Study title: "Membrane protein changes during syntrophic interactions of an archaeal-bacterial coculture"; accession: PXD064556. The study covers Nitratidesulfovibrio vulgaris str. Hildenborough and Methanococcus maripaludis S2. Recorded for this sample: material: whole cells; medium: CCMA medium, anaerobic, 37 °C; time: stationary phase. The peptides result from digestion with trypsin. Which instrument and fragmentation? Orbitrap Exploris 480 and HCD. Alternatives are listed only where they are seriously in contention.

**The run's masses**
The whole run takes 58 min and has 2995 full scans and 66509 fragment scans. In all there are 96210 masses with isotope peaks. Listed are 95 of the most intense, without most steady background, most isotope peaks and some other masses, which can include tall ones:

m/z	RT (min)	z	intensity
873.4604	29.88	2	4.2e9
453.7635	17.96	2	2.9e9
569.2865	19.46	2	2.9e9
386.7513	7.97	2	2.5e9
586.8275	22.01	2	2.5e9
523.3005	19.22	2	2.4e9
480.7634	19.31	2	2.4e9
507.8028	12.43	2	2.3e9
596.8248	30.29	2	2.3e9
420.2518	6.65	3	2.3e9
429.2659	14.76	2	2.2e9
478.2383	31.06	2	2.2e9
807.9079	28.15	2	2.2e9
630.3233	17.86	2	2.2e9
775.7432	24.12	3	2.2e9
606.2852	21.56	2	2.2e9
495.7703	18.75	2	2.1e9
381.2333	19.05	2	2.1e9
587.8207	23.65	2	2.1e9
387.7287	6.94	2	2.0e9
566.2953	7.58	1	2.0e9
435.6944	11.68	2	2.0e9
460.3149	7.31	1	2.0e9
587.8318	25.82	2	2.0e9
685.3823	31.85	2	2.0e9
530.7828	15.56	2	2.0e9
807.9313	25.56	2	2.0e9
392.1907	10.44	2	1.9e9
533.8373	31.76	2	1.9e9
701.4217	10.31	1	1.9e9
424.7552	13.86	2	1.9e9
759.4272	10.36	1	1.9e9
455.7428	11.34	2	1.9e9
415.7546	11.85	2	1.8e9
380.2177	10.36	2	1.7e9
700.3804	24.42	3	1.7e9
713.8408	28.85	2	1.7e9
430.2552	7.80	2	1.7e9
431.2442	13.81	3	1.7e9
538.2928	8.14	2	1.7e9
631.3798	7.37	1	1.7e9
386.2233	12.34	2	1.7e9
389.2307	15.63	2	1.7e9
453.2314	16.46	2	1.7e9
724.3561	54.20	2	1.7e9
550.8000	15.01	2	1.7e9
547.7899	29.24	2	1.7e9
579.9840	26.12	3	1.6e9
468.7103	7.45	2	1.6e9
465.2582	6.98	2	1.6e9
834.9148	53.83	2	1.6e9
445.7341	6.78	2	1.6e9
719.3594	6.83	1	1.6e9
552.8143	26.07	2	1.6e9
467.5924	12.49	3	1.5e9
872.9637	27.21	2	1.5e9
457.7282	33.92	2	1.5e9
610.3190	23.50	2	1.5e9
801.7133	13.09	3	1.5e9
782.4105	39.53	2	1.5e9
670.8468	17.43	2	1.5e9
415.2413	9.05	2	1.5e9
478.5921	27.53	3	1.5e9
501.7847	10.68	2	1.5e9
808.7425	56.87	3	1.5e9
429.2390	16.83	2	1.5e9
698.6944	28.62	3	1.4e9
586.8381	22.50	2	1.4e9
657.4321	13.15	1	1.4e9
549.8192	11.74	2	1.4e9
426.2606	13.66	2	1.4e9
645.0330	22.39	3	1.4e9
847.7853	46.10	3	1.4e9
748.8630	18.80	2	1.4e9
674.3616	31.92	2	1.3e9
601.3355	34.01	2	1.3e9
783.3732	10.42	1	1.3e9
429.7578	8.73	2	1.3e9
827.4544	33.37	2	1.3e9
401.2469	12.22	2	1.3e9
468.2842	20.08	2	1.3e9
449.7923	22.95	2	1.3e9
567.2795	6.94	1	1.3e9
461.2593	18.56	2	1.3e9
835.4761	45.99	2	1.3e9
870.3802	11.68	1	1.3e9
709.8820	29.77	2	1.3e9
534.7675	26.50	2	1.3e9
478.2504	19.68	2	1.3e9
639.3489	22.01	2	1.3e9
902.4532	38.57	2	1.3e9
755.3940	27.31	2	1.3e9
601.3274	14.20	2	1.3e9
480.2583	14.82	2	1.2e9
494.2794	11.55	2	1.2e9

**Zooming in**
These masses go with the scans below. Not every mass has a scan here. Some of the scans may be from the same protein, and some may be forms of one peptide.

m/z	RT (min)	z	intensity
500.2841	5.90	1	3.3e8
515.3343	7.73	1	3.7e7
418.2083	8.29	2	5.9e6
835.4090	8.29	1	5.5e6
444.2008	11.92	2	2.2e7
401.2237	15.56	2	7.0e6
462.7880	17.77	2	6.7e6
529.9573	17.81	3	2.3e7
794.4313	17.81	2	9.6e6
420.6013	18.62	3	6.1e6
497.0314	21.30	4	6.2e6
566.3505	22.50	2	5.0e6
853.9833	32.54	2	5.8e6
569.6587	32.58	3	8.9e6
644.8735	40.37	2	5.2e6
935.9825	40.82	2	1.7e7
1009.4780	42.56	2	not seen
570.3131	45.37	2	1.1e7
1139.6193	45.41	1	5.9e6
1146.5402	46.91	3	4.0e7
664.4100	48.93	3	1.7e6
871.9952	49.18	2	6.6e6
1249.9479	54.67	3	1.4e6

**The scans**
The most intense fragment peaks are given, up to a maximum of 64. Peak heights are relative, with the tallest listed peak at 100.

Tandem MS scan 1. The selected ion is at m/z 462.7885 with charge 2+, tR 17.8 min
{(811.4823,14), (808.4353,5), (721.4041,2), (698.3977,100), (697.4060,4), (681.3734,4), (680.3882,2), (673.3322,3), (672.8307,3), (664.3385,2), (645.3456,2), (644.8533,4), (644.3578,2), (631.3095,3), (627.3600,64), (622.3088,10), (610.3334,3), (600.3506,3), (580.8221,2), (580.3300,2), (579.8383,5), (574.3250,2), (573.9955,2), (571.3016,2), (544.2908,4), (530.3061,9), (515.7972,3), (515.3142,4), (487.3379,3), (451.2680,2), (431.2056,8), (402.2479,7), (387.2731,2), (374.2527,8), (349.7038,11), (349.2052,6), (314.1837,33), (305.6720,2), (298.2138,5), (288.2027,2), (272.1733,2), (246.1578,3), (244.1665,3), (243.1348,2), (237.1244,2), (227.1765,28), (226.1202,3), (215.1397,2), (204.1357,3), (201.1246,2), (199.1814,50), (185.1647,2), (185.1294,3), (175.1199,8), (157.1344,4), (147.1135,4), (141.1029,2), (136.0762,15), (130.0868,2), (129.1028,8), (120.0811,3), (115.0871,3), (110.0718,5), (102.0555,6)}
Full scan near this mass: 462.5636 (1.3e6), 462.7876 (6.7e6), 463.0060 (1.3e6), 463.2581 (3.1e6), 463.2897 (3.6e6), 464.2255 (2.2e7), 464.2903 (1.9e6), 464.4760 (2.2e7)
Matches:
* IIAPQNLR: high, 99%
Fragment ions:
m/z 157.1344: internal IA-CO
m/z 175.1199: y1
m/z 185.1294: internal IA
m/z 199.1814: a2
m/z 226.1202: internal PQ
m/z 227.1765: b2
m/z 288.2027: y2
m/z 298.2138: b3
m/z 305.6720: y5-NH3 2+
m/z 314.1837: y5 2+
m/z 349.7038: y6 2+
m/z 402.2479: y3
m/z 530.3061: y4
m/z 610.3334: y5-NH3
m/z 627.3600: y5
m/z 681.3734: y6-NH3
m/z 698.3977: y6
m/z 811.4823: y7

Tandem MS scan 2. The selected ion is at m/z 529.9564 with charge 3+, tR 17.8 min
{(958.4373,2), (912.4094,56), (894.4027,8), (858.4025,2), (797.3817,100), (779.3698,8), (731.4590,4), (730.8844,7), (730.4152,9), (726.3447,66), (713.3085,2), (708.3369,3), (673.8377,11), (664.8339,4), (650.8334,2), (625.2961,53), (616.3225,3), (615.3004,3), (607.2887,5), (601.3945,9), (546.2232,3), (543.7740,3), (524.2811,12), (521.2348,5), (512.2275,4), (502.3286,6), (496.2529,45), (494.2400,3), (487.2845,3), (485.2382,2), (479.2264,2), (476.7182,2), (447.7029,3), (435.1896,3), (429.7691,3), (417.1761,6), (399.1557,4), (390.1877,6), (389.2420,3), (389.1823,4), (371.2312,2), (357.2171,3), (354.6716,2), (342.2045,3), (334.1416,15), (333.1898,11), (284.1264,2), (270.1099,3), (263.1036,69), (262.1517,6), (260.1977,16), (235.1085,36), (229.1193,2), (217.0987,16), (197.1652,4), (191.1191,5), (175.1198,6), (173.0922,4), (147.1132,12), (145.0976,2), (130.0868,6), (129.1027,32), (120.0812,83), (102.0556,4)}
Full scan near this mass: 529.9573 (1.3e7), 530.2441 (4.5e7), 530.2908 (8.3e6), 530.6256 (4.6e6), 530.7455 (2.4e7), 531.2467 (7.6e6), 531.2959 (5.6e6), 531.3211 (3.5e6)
Matches:
* KIDEEDKEVLEIK: low, 45%
* KIDEEDKEVLELK: low, 45%
Fragment ions for the leading candidate:
m/z 102.0556: E immonium
m/z 129.1027: y1-H2O
m/z 130.0868: y1-NH3
m/z 147.1132: y1
m/z 260.1977: y2
m/z 357.2171: b3
m/z 371.2312: y3-H2O
m/z 389.2420: y3
m/z 429.7691: y7 2+
m/z 485.2382: b8-H2O 2+
m/z 487.2845: y8 2+
m/z 494.2400: b8 2+
m/z 502.3286: y4
m/z 524.2811: precursor-NH3 3+
m/z 543.7740: b9 2+
m/z 601.3945: y5
m/z 615.3004: b5
m/z 616.3225: y10 2+
m/z 664.8339: b11 2+
m/z 673.8377: y11 2+
m/z 713.3085: b6-NH3
Looks chimeric with: FDATEYASR, charge 2, m/z 530.24; its peaks: y1 175.1198, y2 262.1517, b2 263.1036, y3 333.1898, b3 334.1416, b4 435.1896, y4 496.2529, y5 625.2961, y6 726.3447, y7 797.3817, y8 912.4094

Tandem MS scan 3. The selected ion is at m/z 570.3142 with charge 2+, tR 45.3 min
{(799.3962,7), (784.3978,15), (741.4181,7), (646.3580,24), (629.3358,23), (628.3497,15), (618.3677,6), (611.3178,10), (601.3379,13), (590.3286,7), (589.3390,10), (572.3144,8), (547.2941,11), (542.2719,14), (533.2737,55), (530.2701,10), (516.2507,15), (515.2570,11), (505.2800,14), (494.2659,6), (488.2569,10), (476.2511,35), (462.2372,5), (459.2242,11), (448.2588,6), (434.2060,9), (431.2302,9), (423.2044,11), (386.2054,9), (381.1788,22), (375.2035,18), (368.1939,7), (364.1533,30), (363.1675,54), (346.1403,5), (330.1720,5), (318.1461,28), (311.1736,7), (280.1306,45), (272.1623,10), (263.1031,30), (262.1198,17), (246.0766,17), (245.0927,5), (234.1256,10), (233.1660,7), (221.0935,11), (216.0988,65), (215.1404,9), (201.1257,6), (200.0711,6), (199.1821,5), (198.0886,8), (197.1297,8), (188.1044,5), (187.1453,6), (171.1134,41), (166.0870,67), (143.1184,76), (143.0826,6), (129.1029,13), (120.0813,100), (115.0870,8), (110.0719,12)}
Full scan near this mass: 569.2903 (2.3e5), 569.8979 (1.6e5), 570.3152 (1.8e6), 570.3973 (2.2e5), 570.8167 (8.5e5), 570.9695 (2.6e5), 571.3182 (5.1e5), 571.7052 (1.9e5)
Matches:
* AVTNFIITNF: high, 99%
Fragment ions:
m/z 120.0813: F immonium
m/z 143.1184: a2
m/z 166.0870: y1
m/z 171.1134: b2
m/z 187.1453: internal IT-CO
m/z 188.1044: internal TN-CO
m/z 197.1297: internal IT-H2O
m/z 198.0886: internal TN-H2O
m/z 201.1257: internal VT
m/z 215.1404: internal IT
m/z 216.0988: internal TN
m/z 262.1198: y2-H2O
m/z 263.1031: y2-NH3
m/z 272.1623: b3
m/z 280.1306: y2
m/z 363.1675: y3-H2O
m/z 364.1533: y3-NH3
m/z 368.1939: b4-H2O
m/z 375.2035: internal NFI
m/z 381.1788: y3
m/z 386.2054: b4
m/z 462.2372: internal VTNF
m/z 476.2511: y4-H2O
m/z 494.2659: y4
m/z 505.2800: a5
m/z 516.2507: b5-NH3
m/z 533.2737: b5
m/z 589.3390: y5-H2O
m/z 618.3677: a6
m/z 628.3497: b6-H2O
m/z 629.3358: b6-NH3
m/z 646.3580: b6

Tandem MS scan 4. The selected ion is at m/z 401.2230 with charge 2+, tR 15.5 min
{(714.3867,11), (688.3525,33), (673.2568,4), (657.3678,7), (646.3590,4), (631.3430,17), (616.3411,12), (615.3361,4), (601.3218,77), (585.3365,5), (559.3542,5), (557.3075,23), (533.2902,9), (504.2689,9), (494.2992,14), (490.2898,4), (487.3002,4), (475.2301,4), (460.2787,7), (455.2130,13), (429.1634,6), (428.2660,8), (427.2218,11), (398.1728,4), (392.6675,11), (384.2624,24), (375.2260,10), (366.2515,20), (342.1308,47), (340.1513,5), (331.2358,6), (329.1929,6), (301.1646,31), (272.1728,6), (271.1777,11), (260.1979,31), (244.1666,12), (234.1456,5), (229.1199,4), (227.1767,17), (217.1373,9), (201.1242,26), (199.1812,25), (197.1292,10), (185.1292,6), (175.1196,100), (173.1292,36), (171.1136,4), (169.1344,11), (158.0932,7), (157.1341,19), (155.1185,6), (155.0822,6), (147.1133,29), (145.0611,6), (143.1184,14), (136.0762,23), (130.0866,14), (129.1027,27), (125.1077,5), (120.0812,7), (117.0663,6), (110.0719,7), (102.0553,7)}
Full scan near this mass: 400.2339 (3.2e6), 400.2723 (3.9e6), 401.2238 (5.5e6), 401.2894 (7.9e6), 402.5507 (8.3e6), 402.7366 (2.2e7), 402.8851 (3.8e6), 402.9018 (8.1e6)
Matches:
* ISPEDLK: medium, 75%
* LSPEDIK: very low, 20%
Fragment ions for the leading candidate:
m/z 102.0553: E immonium
m/z 129.1027: y1-H2O
m/z 130.0866: y1-NH3
m/z 147.1133: y1
m/z 173.1292: a2
m/z 201.1242: b2
m/z 260.1979: y2
m/z 301.1646: y5 2+
m/z 342.1308: internal PED
m/z 375.2260: y3
m/z 427.2218: b4
m/z 429.1634: internal SPED
m/z 455.2130: internal PEDL
m/z 504.2689: y4
m/z 601.3218: y5
m/z 688.3525: y6

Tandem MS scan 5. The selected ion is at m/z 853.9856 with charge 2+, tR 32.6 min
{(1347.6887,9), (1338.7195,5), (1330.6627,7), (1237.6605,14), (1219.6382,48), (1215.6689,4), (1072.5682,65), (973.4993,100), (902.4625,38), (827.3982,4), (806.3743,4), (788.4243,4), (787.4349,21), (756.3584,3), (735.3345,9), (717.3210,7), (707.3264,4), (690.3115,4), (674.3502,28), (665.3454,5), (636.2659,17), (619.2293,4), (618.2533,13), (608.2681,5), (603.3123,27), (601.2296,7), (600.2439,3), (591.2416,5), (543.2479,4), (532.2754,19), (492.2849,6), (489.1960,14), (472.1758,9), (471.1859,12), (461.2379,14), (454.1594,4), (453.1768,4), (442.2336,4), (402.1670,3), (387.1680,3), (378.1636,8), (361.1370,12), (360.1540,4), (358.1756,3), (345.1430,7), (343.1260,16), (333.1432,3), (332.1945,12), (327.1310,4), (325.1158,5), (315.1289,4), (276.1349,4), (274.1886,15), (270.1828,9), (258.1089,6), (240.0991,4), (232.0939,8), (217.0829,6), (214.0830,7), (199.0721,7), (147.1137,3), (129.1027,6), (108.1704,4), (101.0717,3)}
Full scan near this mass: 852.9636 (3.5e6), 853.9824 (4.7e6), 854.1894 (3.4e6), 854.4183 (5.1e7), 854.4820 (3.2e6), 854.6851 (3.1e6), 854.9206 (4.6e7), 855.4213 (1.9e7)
Matches:
* GVIVTPYTLRDPFTK: fairly high, 90%
Fragment ions:
m/z 129.1027: a2
m/z 147.1137: y1
m/z 270.1828: b3
m/z 492.2849: y4
m/z 1215.6689: b11
m/z 1219.6382: y10-H2O
m/z 1237.6605: y10
m/z 1338.7195: y11
Looks chimeric with: SGSEQFVADLAAAENAK, charge 2, m/z 854.41; its peaks: b3 232.0939, y3 332.1945, b4 361.1370, y4 461.2379, b5 489.1960, y5 532.2754, y6 603.3123, b6 636.2659, y7 674.3502, b7 735.3345, y8 787.4349, b8 806.3743, y9 902.4625, y10 973.4993, y11 1072.5682

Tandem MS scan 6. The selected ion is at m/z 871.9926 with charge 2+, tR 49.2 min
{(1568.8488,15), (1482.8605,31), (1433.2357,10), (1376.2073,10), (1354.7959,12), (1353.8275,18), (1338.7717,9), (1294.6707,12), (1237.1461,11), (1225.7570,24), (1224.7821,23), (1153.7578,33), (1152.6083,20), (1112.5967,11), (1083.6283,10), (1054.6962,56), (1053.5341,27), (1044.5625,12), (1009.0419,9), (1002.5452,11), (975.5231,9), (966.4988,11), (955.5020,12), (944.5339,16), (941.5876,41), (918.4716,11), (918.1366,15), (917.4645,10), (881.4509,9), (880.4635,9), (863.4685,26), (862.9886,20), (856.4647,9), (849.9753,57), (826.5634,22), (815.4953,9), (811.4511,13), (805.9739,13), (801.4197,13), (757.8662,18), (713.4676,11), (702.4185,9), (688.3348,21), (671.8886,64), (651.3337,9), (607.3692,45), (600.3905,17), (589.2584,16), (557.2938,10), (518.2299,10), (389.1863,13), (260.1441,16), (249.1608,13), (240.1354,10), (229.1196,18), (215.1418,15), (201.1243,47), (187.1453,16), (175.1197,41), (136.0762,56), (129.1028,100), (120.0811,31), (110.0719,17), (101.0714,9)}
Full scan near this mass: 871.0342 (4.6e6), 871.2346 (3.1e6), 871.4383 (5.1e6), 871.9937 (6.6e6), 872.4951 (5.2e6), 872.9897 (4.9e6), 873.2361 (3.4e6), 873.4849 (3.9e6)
Matches:
* TLADELRELALLTER: high, 99%
Fragment ions:
m/z 175.1197: y1
m/z 187.1453: a2
m/z 215.1418: b2
m/z 607.3692: y10 2+
m/z 671.8886: y11 2+
m/z 702.4185: y6
m/z 815.4953: y7
m/z 862.9886: precursor-H2O 2+
m/z 863.4685: precursor-NH3 2+
m/z 944.5339: y8
m/z 1083.6283: y9-NH3
m/z 1112.5967: b10
m/z 1338.7717: b12
m/z 1568.8488: b14

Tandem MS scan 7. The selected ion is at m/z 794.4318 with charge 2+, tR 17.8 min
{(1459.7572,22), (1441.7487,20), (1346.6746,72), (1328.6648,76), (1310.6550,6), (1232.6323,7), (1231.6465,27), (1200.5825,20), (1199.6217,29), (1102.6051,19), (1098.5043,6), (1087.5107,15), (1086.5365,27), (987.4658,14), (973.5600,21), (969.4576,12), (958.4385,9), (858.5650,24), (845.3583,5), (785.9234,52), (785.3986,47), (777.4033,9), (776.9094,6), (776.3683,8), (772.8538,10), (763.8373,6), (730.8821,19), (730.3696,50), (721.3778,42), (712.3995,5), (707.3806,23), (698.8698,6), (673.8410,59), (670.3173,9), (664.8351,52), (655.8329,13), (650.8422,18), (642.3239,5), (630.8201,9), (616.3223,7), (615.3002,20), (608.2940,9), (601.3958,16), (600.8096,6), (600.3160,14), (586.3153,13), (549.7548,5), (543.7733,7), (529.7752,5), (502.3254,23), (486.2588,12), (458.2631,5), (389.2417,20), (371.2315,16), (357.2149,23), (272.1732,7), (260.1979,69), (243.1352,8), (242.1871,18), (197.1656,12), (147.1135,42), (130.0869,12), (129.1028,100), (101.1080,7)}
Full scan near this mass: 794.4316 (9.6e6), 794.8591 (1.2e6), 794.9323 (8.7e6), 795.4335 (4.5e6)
Matches:
* KIDEEDKEVLEIK: low, 50%
* KIDEEDKEVLELK: low, 50%
Fragment ions for the leading candidate:
m/z 101.1080: a1
m/z 129.1028: y1-H2O
m/z 130.0869: y1-NH3
m/z 147.1135: y1
m/z 242.1871: b2
m/z 243.1352: internal LE
m/z 260.1979: y2
m/z 357.2149: b3
m/z 371.2315: y3-H2O
m/z 389.2417: y3
m/z 458.2631: a4
m/z 486.2588: b4
m/z 502.3254: y4
m/z 543.7733: b9 2+
m/z 600.3160: b10 2+
m/z 601.3958: y5
m/z 615.3002: b5
m/z 616.3223: y10 2+
m/z 655.8329: b11-H2O 2+
m/z 664.8351: b11 2+
m/z 673.8410: y11 2+
m/z 721.3778: b12 2+
m/z 785.9234: precursor-NH3 2+
m/z 969.4576: b8-H2O
m/z 973.5600: y8
m/z 987.4658: b8
m/z 1086.5365: b9
m/z 1102.6051: y9
m/z 1199.6217: b10
m/z 1231.6465: y10
m/z 1310.6550: b11-H2O
m/z 1328.6648: b11
m/z 1346.6746: y11
m/z 1441.7487: b12
m/z 1459.7572: y12

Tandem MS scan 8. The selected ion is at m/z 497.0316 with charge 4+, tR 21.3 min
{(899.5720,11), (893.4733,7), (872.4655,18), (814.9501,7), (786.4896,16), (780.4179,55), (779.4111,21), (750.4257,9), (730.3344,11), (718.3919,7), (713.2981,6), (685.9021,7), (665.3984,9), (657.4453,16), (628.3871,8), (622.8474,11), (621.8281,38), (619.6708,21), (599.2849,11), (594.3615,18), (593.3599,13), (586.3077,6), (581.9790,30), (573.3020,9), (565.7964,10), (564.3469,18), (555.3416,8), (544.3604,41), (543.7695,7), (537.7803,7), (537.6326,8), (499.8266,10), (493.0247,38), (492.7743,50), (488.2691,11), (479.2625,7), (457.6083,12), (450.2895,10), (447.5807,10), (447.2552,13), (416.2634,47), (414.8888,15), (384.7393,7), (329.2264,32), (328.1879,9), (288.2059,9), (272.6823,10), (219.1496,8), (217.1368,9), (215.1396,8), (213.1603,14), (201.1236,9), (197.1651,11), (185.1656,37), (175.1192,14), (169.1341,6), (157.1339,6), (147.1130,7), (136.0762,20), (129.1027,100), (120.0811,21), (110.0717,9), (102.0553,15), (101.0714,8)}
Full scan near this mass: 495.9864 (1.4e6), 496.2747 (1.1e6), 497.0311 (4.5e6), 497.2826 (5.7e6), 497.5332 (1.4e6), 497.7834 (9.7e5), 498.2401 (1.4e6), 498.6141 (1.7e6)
Matches:
* KIDEEDKEVLEIKQLR: low, 50%
* KIDEEDKEVLELKQLR: low, 50%
Fragment ions for the leading candidate:
m/z 101.0714: Q immonium
m/z 102.0553: E immonium
m/z 175.1192: y1
m/z 185.1656: internal VL-CO
m/z 213.1603: internal VL
m/z 272.6823: y4 2+
m/z 288.2059: y2
m/z 329.2264: y5 2+
m/z 384.7393: y6-H2O 2+
m/z 416.2634: y3
m/z 450.2895: y7 2+
m/z 457.6083: y11 3+
m/z 492.7743: precursor-NH3 4+
m/z 493.0247: precursor-NH3 4+ 13C
m/z 499.8266: y8 2+
m/z 543.7695: b9 2+
m/z 544.3604: y4
m/z 555.3416: y9-H2O 2+
m/z 564.3469: y9 2+
m/z 581.9790: y14 3+
m/z 619.6708: y15 3+
m/z 628.3871: y10 2+
m/z 657.4453: y5
m/z 685.9021: y11 2+
m/z 713.2981: b6-NH3
m/z 730.3344: b6
m/z 750.4257: y12 2+
m/z 786.4896: y6
m/z 814.9501: y13 2+
m/z 872.4655: y14 2+
m/z 899.5720: y7

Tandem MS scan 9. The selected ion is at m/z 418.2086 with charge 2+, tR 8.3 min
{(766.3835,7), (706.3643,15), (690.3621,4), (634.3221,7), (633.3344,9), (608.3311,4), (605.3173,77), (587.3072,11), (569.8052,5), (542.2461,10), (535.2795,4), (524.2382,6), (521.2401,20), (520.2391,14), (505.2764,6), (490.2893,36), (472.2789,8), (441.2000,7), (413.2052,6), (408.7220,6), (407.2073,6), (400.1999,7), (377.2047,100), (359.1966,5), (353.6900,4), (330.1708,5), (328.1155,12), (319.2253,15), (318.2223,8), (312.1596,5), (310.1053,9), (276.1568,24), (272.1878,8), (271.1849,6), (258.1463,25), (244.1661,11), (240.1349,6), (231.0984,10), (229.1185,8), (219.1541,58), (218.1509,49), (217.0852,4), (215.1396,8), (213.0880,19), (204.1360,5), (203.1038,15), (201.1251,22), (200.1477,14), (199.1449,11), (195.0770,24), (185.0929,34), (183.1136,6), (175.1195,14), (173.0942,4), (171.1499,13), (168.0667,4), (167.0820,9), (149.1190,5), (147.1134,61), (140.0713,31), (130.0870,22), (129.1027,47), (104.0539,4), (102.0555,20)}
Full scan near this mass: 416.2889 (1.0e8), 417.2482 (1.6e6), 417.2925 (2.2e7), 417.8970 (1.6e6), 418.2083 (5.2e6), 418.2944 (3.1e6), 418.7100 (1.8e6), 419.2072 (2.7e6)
Matches:
* ETDLTEK: high, 98%
Fragment ions:
m/z 102.0555: a1
m/z 129.1027: y1-H2O
m/z 130.0870: y1-NH3
m/z 147.1134: y1
m/z 201.1251: internal DL-CO
m/z 203.1038: a2
m/z 213.0880: b2-H2O
m/z 215.1396: internal LT
m/z 217.0852: internal TD
m/z 229.1185: internal DL
m/z 231.0984: b2
m/z 258.1463: y2-H2O
m/z 276.1568: y2
m/z 328.1155: b3-H2O
m/z 353.6900: y6 2+
m/z 359.1966: y3-H2O
m/z 377.2047: y3
m/z 441.2000: b4-H2O
m/z 472.2789: y4-H2O
m/z 490.2893: y4
m/z 542.2461: b5-H2O
m/z 587.3072: y5-H2O
m/z 605.3173: y5
m/z 706.3643: y6

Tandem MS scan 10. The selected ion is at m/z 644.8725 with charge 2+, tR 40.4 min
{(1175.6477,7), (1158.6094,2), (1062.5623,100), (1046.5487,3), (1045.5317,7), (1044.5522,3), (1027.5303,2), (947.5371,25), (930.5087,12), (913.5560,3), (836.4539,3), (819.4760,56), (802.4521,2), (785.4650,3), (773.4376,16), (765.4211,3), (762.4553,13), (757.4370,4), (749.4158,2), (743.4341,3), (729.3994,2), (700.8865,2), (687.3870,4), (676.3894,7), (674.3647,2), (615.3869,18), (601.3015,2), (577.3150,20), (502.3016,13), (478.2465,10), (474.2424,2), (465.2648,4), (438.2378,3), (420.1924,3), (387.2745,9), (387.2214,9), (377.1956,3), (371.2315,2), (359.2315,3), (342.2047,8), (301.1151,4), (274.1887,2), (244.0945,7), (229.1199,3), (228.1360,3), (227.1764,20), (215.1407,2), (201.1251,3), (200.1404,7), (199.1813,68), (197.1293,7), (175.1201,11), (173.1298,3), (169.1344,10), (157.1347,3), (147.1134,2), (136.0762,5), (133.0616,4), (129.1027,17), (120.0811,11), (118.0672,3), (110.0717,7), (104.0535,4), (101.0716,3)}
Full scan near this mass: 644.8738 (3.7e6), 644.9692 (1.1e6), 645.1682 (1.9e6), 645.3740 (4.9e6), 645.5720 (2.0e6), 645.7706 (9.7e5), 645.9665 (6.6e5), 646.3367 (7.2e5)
Matches:
* LIDQGFLDLVR: high, 99%
Fragment ions:
m/z 101.0716: Q immonium
m/z 120.0811: F immonium
m/z 175.1201: y1
m/z 199.1813: a2
m/z 201.1251: internal ID-CO
m/z 227.1764: b2
m/z 229.1199: internal ID
m/z 244.0945: internal DQ
m/z 274.1887: y2
m/z 301.1151: internal DQG
m/z 342.2047: b3
m/z 387.2745: y3
m/z 465.2648: y8-H2O 2+
m/z 502.3016: y4
m/z 615.3869: y5
m/z 762.4553: y6
m/z 802.4521: y7-NH3
m/z 819.4760: y7
m/z 930.5087: y8-NH3
m/z 947.5371: y8
m/z 1044.5522: y9-H2O
m/z 1045.5317: y9-NH3
m/z 1062.5623: y9
m/z 1175.6477: y10
Looks chimeric with: KLEIGLMKPFDQLPPDKVLDAVPVVTAMR, charge 5, m/z 644.97; its peaks: b3 371.2315, y3 377.1956, y4 478.2465, y5 577.3150, y6 676.3894, y7 773.4376, b7 785.4650, b8 913.5560

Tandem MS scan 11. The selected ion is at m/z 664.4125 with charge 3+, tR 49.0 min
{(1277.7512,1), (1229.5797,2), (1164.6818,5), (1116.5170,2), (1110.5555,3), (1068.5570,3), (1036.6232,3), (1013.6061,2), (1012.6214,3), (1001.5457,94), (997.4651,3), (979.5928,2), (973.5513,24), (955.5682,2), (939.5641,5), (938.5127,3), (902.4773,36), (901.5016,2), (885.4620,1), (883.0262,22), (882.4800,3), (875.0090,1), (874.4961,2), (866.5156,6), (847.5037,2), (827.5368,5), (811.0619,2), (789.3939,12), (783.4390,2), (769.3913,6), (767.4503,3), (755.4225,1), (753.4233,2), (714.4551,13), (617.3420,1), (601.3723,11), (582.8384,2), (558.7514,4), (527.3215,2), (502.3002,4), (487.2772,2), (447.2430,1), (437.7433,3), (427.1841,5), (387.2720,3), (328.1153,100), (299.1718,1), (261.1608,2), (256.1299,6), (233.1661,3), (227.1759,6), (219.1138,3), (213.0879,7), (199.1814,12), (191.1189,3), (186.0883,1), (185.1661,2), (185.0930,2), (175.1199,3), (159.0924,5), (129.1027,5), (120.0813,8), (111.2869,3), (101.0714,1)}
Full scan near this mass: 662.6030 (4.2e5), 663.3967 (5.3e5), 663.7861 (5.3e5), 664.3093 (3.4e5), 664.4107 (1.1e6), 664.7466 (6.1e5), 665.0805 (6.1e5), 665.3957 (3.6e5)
Matches:
* IIATFKGKGVIITPYTLR: low, 40%
* other: low, 60%
Fragment ions:
m/z 120.0813: F immonium
m/z 175.1199: y1
m/z 199.1814: a2
m/z 227.1759: b2
m/z 847.5037: y15 2+
m/z 883.0262: y16 2+
m/z 939.5641: y17 2+
Looks chimeric with: LFWLGSPFFSK, charge 2, m/z 664.86; its peaks: b2 261.1608, b3 447.2430, b5 617.3420, y7 769.3913, y8 882.4800, y9 1068.5570

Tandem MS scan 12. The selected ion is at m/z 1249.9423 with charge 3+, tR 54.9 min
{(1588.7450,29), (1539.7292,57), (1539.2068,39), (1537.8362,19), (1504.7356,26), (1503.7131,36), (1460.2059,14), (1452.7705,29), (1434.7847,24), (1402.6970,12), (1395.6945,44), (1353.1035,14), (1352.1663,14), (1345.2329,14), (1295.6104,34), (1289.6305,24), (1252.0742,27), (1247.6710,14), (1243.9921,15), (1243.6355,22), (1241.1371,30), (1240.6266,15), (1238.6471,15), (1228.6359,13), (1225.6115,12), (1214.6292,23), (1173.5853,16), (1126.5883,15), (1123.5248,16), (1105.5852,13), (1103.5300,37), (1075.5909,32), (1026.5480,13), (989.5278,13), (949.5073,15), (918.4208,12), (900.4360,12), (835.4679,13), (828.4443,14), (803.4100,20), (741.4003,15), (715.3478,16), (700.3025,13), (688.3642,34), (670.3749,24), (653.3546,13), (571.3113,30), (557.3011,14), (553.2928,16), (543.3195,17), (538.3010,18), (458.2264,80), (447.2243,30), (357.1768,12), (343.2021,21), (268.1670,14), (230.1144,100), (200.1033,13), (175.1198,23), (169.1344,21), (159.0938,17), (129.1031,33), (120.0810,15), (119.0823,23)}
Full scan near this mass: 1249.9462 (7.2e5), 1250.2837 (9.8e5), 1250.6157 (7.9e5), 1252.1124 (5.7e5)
Matches: not identified
Several fragments fit a peptide of similar m/z: TQIDIVASESLSGTVYFEMGDTIWGKDDGALGADGK, charge 3, m/z 1249.61; its peaks: b2 230.1144, b4 458.2264, b5 571.3113, b6 670.3749, y8 688.3642, b8 828.4443, y10 918.4208, y12 1103.5300, b14 1402.6970

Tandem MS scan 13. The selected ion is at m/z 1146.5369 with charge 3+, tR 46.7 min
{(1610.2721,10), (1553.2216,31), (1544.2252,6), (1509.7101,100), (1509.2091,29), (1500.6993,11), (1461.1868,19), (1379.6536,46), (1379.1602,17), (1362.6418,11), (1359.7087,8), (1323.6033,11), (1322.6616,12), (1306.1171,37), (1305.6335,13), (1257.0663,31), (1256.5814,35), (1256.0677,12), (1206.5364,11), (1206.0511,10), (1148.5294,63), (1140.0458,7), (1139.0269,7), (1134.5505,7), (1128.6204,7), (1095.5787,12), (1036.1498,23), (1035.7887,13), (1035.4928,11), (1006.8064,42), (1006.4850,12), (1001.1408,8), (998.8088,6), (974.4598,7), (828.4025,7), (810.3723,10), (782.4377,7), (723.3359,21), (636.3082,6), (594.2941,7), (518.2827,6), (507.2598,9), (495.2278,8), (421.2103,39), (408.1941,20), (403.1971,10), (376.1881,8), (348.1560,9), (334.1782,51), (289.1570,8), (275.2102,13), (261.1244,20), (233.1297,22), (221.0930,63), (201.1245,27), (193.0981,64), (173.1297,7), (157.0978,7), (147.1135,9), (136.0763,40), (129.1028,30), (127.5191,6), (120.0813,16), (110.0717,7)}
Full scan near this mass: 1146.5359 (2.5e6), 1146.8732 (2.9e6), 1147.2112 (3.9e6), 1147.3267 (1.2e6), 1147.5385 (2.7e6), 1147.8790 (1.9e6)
Matches: unidentified

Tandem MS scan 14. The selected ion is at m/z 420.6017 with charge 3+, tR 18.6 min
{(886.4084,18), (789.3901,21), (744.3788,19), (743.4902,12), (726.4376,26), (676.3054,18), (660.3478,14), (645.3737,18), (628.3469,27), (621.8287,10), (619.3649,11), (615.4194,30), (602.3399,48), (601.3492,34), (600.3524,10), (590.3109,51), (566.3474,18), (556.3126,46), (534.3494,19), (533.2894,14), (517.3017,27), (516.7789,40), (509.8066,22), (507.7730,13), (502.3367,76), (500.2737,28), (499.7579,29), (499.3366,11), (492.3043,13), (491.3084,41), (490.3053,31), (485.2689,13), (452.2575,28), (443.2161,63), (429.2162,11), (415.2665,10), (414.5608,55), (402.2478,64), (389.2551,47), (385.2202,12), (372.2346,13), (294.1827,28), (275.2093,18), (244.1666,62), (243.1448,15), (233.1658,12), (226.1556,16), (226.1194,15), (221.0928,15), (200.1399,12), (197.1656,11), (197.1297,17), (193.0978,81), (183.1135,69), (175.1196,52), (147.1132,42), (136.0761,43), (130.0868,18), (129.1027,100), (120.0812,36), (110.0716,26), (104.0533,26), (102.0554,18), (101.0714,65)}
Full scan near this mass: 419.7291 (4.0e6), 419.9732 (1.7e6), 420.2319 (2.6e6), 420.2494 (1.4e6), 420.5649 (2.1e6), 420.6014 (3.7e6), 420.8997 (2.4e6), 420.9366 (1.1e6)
Matches:
* KLFQQLLNKK: high, 99%
Fragment ions:
m/z 101.0714: Q immonium
m/z 120.0812: F immonium
m/z 129.1027: y1-H2O
m/z 130.0868: y1-NH3
m/z 147.1132: y1
m/z 275.2093: y2
m/z 389.2551: b3
m/z 502.3367: y4
m/z 509.8066: y8 2+
m/z 566.3474: y9 2+
m/z 615.4194: y5
m/z 628.3469: b5-NH3
m/z 645.3737: b5
Looks chimeric with: KGEAVALGMGVAR, charge 3, m/z 420.24; its peaks: y1 175.1196, y4 402.2478, y5 533.2894, b6 556.3126, y6 590.3109

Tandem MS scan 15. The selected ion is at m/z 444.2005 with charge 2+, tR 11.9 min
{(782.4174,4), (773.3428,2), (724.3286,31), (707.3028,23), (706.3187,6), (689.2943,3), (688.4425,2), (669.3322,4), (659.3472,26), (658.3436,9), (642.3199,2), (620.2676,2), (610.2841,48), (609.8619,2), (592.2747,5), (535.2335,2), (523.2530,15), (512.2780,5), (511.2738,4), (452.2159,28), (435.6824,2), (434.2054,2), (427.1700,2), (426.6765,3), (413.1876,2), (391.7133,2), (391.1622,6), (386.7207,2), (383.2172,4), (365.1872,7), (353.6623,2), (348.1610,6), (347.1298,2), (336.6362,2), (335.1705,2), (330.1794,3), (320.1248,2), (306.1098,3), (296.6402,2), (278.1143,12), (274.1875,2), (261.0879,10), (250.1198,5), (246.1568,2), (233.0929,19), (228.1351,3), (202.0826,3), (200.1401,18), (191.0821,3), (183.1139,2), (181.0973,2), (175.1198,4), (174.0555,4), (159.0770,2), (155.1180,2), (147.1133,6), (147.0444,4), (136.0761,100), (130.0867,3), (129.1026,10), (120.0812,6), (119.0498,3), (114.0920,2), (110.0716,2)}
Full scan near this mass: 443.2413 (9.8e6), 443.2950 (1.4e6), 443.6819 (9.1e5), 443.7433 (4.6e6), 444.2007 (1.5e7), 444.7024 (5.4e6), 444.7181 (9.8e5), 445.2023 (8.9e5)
Matches: no confident match

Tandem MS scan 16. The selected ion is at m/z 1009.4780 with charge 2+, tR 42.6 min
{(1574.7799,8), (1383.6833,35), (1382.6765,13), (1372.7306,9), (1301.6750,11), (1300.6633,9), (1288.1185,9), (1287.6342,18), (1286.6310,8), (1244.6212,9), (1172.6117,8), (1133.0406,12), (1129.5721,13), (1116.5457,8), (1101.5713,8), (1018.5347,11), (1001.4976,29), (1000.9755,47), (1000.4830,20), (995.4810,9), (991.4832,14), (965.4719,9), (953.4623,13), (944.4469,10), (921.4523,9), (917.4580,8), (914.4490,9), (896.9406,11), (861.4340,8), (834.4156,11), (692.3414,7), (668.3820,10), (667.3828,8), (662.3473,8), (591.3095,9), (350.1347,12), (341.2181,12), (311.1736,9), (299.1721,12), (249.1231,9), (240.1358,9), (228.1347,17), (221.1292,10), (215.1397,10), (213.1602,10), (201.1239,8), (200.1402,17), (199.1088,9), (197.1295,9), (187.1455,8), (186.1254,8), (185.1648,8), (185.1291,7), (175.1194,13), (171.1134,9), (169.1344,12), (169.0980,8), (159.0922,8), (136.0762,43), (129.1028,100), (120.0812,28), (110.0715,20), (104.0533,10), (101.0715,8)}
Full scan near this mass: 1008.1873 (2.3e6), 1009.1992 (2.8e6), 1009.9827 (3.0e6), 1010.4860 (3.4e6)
Matches: no reliable match

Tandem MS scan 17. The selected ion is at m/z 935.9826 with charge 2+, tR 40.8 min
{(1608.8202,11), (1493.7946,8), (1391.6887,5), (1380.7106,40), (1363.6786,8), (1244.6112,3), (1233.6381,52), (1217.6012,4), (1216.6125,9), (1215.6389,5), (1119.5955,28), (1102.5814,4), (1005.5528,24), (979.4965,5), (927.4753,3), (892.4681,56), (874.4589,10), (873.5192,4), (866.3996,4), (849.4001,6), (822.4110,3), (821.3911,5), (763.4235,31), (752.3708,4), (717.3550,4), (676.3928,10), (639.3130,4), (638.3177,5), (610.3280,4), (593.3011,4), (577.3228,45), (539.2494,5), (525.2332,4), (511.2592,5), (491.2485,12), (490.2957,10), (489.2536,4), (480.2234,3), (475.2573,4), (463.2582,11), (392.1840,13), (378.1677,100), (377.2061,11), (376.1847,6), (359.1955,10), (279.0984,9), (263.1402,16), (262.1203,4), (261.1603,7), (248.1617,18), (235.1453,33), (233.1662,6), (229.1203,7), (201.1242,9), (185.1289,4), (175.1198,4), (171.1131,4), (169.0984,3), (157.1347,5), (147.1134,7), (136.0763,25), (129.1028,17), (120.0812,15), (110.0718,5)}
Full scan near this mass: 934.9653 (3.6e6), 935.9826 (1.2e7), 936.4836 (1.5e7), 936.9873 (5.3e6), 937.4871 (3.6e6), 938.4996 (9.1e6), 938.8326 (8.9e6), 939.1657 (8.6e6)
Matches:
* VYDLFNNIESVSLETK: high, 99%
Fragment ions:
m/z 120.0812: F immonium
m/z 129.1028: y1-H2O
m/z 136.0763: Y immonium
m/z 147.1134: y1
m/z 201.1242: internal SL
m/z 229.1203: internal DL
m/z 233.1662: internal LF-CO
m/z 235.1453: a2
m/z 248.1617: y2
m/z 261.1603: internal LF
m/z 262.1203: internal FN
m/z 263.1402: b2
m/z 279.0984: internal YD
m/z 359.1955: y3-H2O
m/z 377.2061: y3
m/z 378.1677: b3
m/z 392.1840: internal YDL
m/z 463.2582: a4
m/z 491.2485: b4
m/z 539.2494: internal YDLF
m/z 577.3228: y5
m/z 610.3280: a5
m/z 638.3177: b5
m/z 676.3928: y6
m/z 752.3708: b6
m/z 763.4235: y7
m/z 874.4589: y8-H2O
m/z 892.4681: y8
m/z 927.4753: precursor-NH3 2+
m/z 979.4965: b8
m/z 1005.5528: y9
m/z 1119.5955: y10
m/z 1215.6389: y11-H2O
m/z 1216.6125: y11-NH3
m/z 1233.6381: y11
m/z 1380.7106: y12
m/z 1493.7946: y13
m/z 1608.8202: y14

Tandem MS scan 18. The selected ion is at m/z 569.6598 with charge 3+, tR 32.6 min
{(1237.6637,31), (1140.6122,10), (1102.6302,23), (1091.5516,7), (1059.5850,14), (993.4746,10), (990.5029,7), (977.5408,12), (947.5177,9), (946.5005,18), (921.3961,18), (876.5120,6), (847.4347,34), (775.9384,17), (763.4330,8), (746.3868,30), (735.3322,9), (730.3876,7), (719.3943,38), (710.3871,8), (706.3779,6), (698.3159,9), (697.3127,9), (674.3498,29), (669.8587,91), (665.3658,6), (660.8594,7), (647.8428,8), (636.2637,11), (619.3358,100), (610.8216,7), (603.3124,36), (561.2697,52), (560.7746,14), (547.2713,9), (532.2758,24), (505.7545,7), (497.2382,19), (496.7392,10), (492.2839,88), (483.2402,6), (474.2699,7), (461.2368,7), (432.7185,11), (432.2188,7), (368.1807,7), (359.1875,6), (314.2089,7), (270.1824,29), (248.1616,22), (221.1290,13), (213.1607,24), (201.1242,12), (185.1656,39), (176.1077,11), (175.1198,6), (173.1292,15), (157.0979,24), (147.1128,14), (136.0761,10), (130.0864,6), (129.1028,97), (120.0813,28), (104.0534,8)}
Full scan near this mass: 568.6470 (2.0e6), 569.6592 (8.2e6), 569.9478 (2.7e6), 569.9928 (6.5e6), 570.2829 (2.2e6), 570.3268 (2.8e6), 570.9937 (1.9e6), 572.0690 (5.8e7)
Same neutral mass as scan 5, at another charge and at about the same time. Recurring here: that scan's b3, y1, y4 and y10.
Matches:
* GVIVTPYTLRDPFTK: high, 99%
Fragment ions:
m/z 120.0813: F immonium
m/z 129.1028: a2
m/z 130.0864: y1-NH3
m/z 136.0761: Y immonium
m/z 147.1128: y1
m/z 157.0979: b2
m/z 173.1292: internal VT-CO
m/z 185.1656: internal VI-CO
m/z 201.1242: internal VT
m/z 213.1607: internal VI
m/z 248.1616: y2
m/z 270.1824: b3
m/z 314.2089: internal IVT
m/z 474.2699: y4-H2O
m/z 492.2839: y4
m/z 610.8216: y10-NH3 2+
m/z 619.3358: y10 2+
m/z 660.8594: y11-H2O 2+
m/z 669.8587: y11 2+
m/z 710.3871: y12-H2O 2+
m/z 719.3943: y12 2+
m/z 746.3868: y6-NH3
m/z 775.9384: y13 2+
m/z 977.5408: y8
m/z 1140.6122: y9
m/z 1237.6637: y10

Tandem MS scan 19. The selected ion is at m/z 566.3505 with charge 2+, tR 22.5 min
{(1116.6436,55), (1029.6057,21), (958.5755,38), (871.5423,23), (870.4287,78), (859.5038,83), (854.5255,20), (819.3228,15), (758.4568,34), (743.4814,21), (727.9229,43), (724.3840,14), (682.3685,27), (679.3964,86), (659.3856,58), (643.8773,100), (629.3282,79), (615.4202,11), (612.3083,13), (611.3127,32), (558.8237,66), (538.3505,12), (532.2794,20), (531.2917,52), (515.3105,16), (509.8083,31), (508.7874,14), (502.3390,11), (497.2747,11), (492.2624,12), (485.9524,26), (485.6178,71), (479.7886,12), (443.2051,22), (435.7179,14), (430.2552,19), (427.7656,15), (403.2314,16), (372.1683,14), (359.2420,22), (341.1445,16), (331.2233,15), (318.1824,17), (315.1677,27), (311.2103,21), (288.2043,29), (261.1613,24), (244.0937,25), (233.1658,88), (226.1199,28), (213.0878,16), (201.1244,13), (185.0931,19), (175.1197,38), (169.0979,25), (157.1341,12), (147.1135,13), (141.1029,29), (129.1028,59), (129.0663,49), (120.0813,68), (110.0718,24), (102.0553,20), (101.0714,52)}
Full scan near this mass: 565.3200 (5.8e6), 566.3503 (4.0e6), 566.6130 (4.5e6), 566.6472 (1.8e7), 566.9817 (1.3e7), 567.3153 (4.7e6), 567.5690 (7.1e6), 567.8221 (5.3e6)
Against scan 14, the neutral mass is about 128.10 Da lighter. Recurring here: that scan's y1, y4, y5 and y8 2+. Shifted by that mass: that scan's b3 to 261.1613 (b2 here).
Matches:
* LFQQLLNKK: high, 99%
Fragment ions:
m/z 101.0714: Q immonium
m/z 120.0813: F immonium
m/z 129.1028: y1-H2O
m/z 147.1135: y1
m/z 233.1658: a2
m/z 261.1613: b2
m/z 427.7656: y7-NH3 2+
m/z 502.3390: y4
m/z 509.8083: y8 2+
m/z 615.4202: y5
m/z 743.4814: y6
m/z 871.5423: y7
Looks chimeric with: GADPAGISAVTVKGDIAR, charge 3, m/z 566.65; its peaks: b2 129.0663, y1 175.1197, b3 244.0937, b4 341.1445, y3 359.2420, y5 531.2917, y6 659.3856, y7 758.4568, y8 859.5038, y9 958.5755, y10 1029.6057, y11 1116.6436

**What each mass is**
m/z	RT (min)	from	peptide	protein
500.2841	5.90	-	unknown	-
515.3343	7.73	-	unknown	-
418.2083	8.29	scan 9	ETDLTEK	Conserved hypothetical archaeal protein (Q6LYQ4)
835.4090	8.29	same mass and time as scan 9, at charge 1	ETDLTEK	Conserved hypothetical archaeal protein (Q6LYQ4)
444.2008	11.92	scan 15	unknown	-
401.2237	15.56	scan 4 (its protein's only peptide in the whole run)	ISPEDLK (I or L uncertain)	a variant or close relative of Methanol dehydrogenase regulatory protein related protein (Q6M0A8) (rests on one peptide)
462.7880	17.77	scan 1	IIAPQNLR	Uncharacterized protein (A0A0H3A9S9)
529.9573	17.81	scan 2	KIDEEDKEVLEIK (I or L uncertain)	Conserved hypothetical archaeal protein (Q6LYQ4)
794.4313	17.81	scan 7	KIDEEDKEVLEIK (I or L uncertain)	Conserved hypothetical archaeal protein (Q6LYQ4)
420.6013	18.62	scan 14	KLFQQLLNKK	Conserved hypothetical archaeal protein (Q6LYQ4)
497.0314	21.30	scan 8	KIDEEDKEVLEIKQLR (I or L uncertain)	Conserved hypothetical archaeal protein (Q6LYQ4)
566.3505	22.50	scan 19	LFQQLLNKK	Conserved hypothetical archaeal protein (Q6LYQ4)
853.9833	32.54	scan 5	GVIVTPYTLRDPFTK	Conserved hypothetical archaeal protein (Q6LYQ4)
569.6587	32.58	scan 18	GVIVTPYTLRDPFTK	Conserved hypothetical archaeal protein (Q6LYQ4)
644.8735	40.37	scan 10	LIDQGFLDLVR	Conserved hypothetical archaeal protein (Q6LYQ4)
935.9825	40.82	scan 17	VYDLFNNIESVSLETK	Conserved hypothetical archaeal protein (Q6LYQ4)
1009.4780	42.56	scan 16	unknown	-
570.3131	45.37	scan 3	AVTNFIITNF	Conserved hypothetical archaeal protein (Q6LYQ4)
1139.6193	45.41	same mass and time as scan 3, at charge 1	AVTNFIITNF	Conserved hypothetical archaeal protein (Q6LYQ4)
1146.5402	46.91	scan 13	unknown	-
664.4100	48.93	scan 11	IIATFKGKGVIITPYTLR (only a guess)	a variant or close relative of Conserved hypothetical archaeal protein (Q6LYQ4), if the peptide is right
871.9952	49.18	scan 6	TLADELRELALLTER	Uncharacterized protein (A0A0H3A9S9)
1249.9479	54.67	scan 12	unknown	-

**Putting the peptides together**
- Scans 1 and 6: 2 peptides of Uncharacterized protein (Dvul_2124, A0A0H3A9S9, Nitratidesulfovibrio vulgaris). These scans cover residues 21-43 of its 111 residues.
- Scans 2, 3, 5, 7, 8, 9, 10, 14, 17, 18 and 19: 9 peptides of Conserved hypothetical archaeal protein (MMP0934, Q6LYQ4, Methanococcus maripaludis). These scans cover residues 14-28, 117-126, 182-213, 316-326, 330-336 and 339-348 of its 348 residues. Scan 11 may belong here too.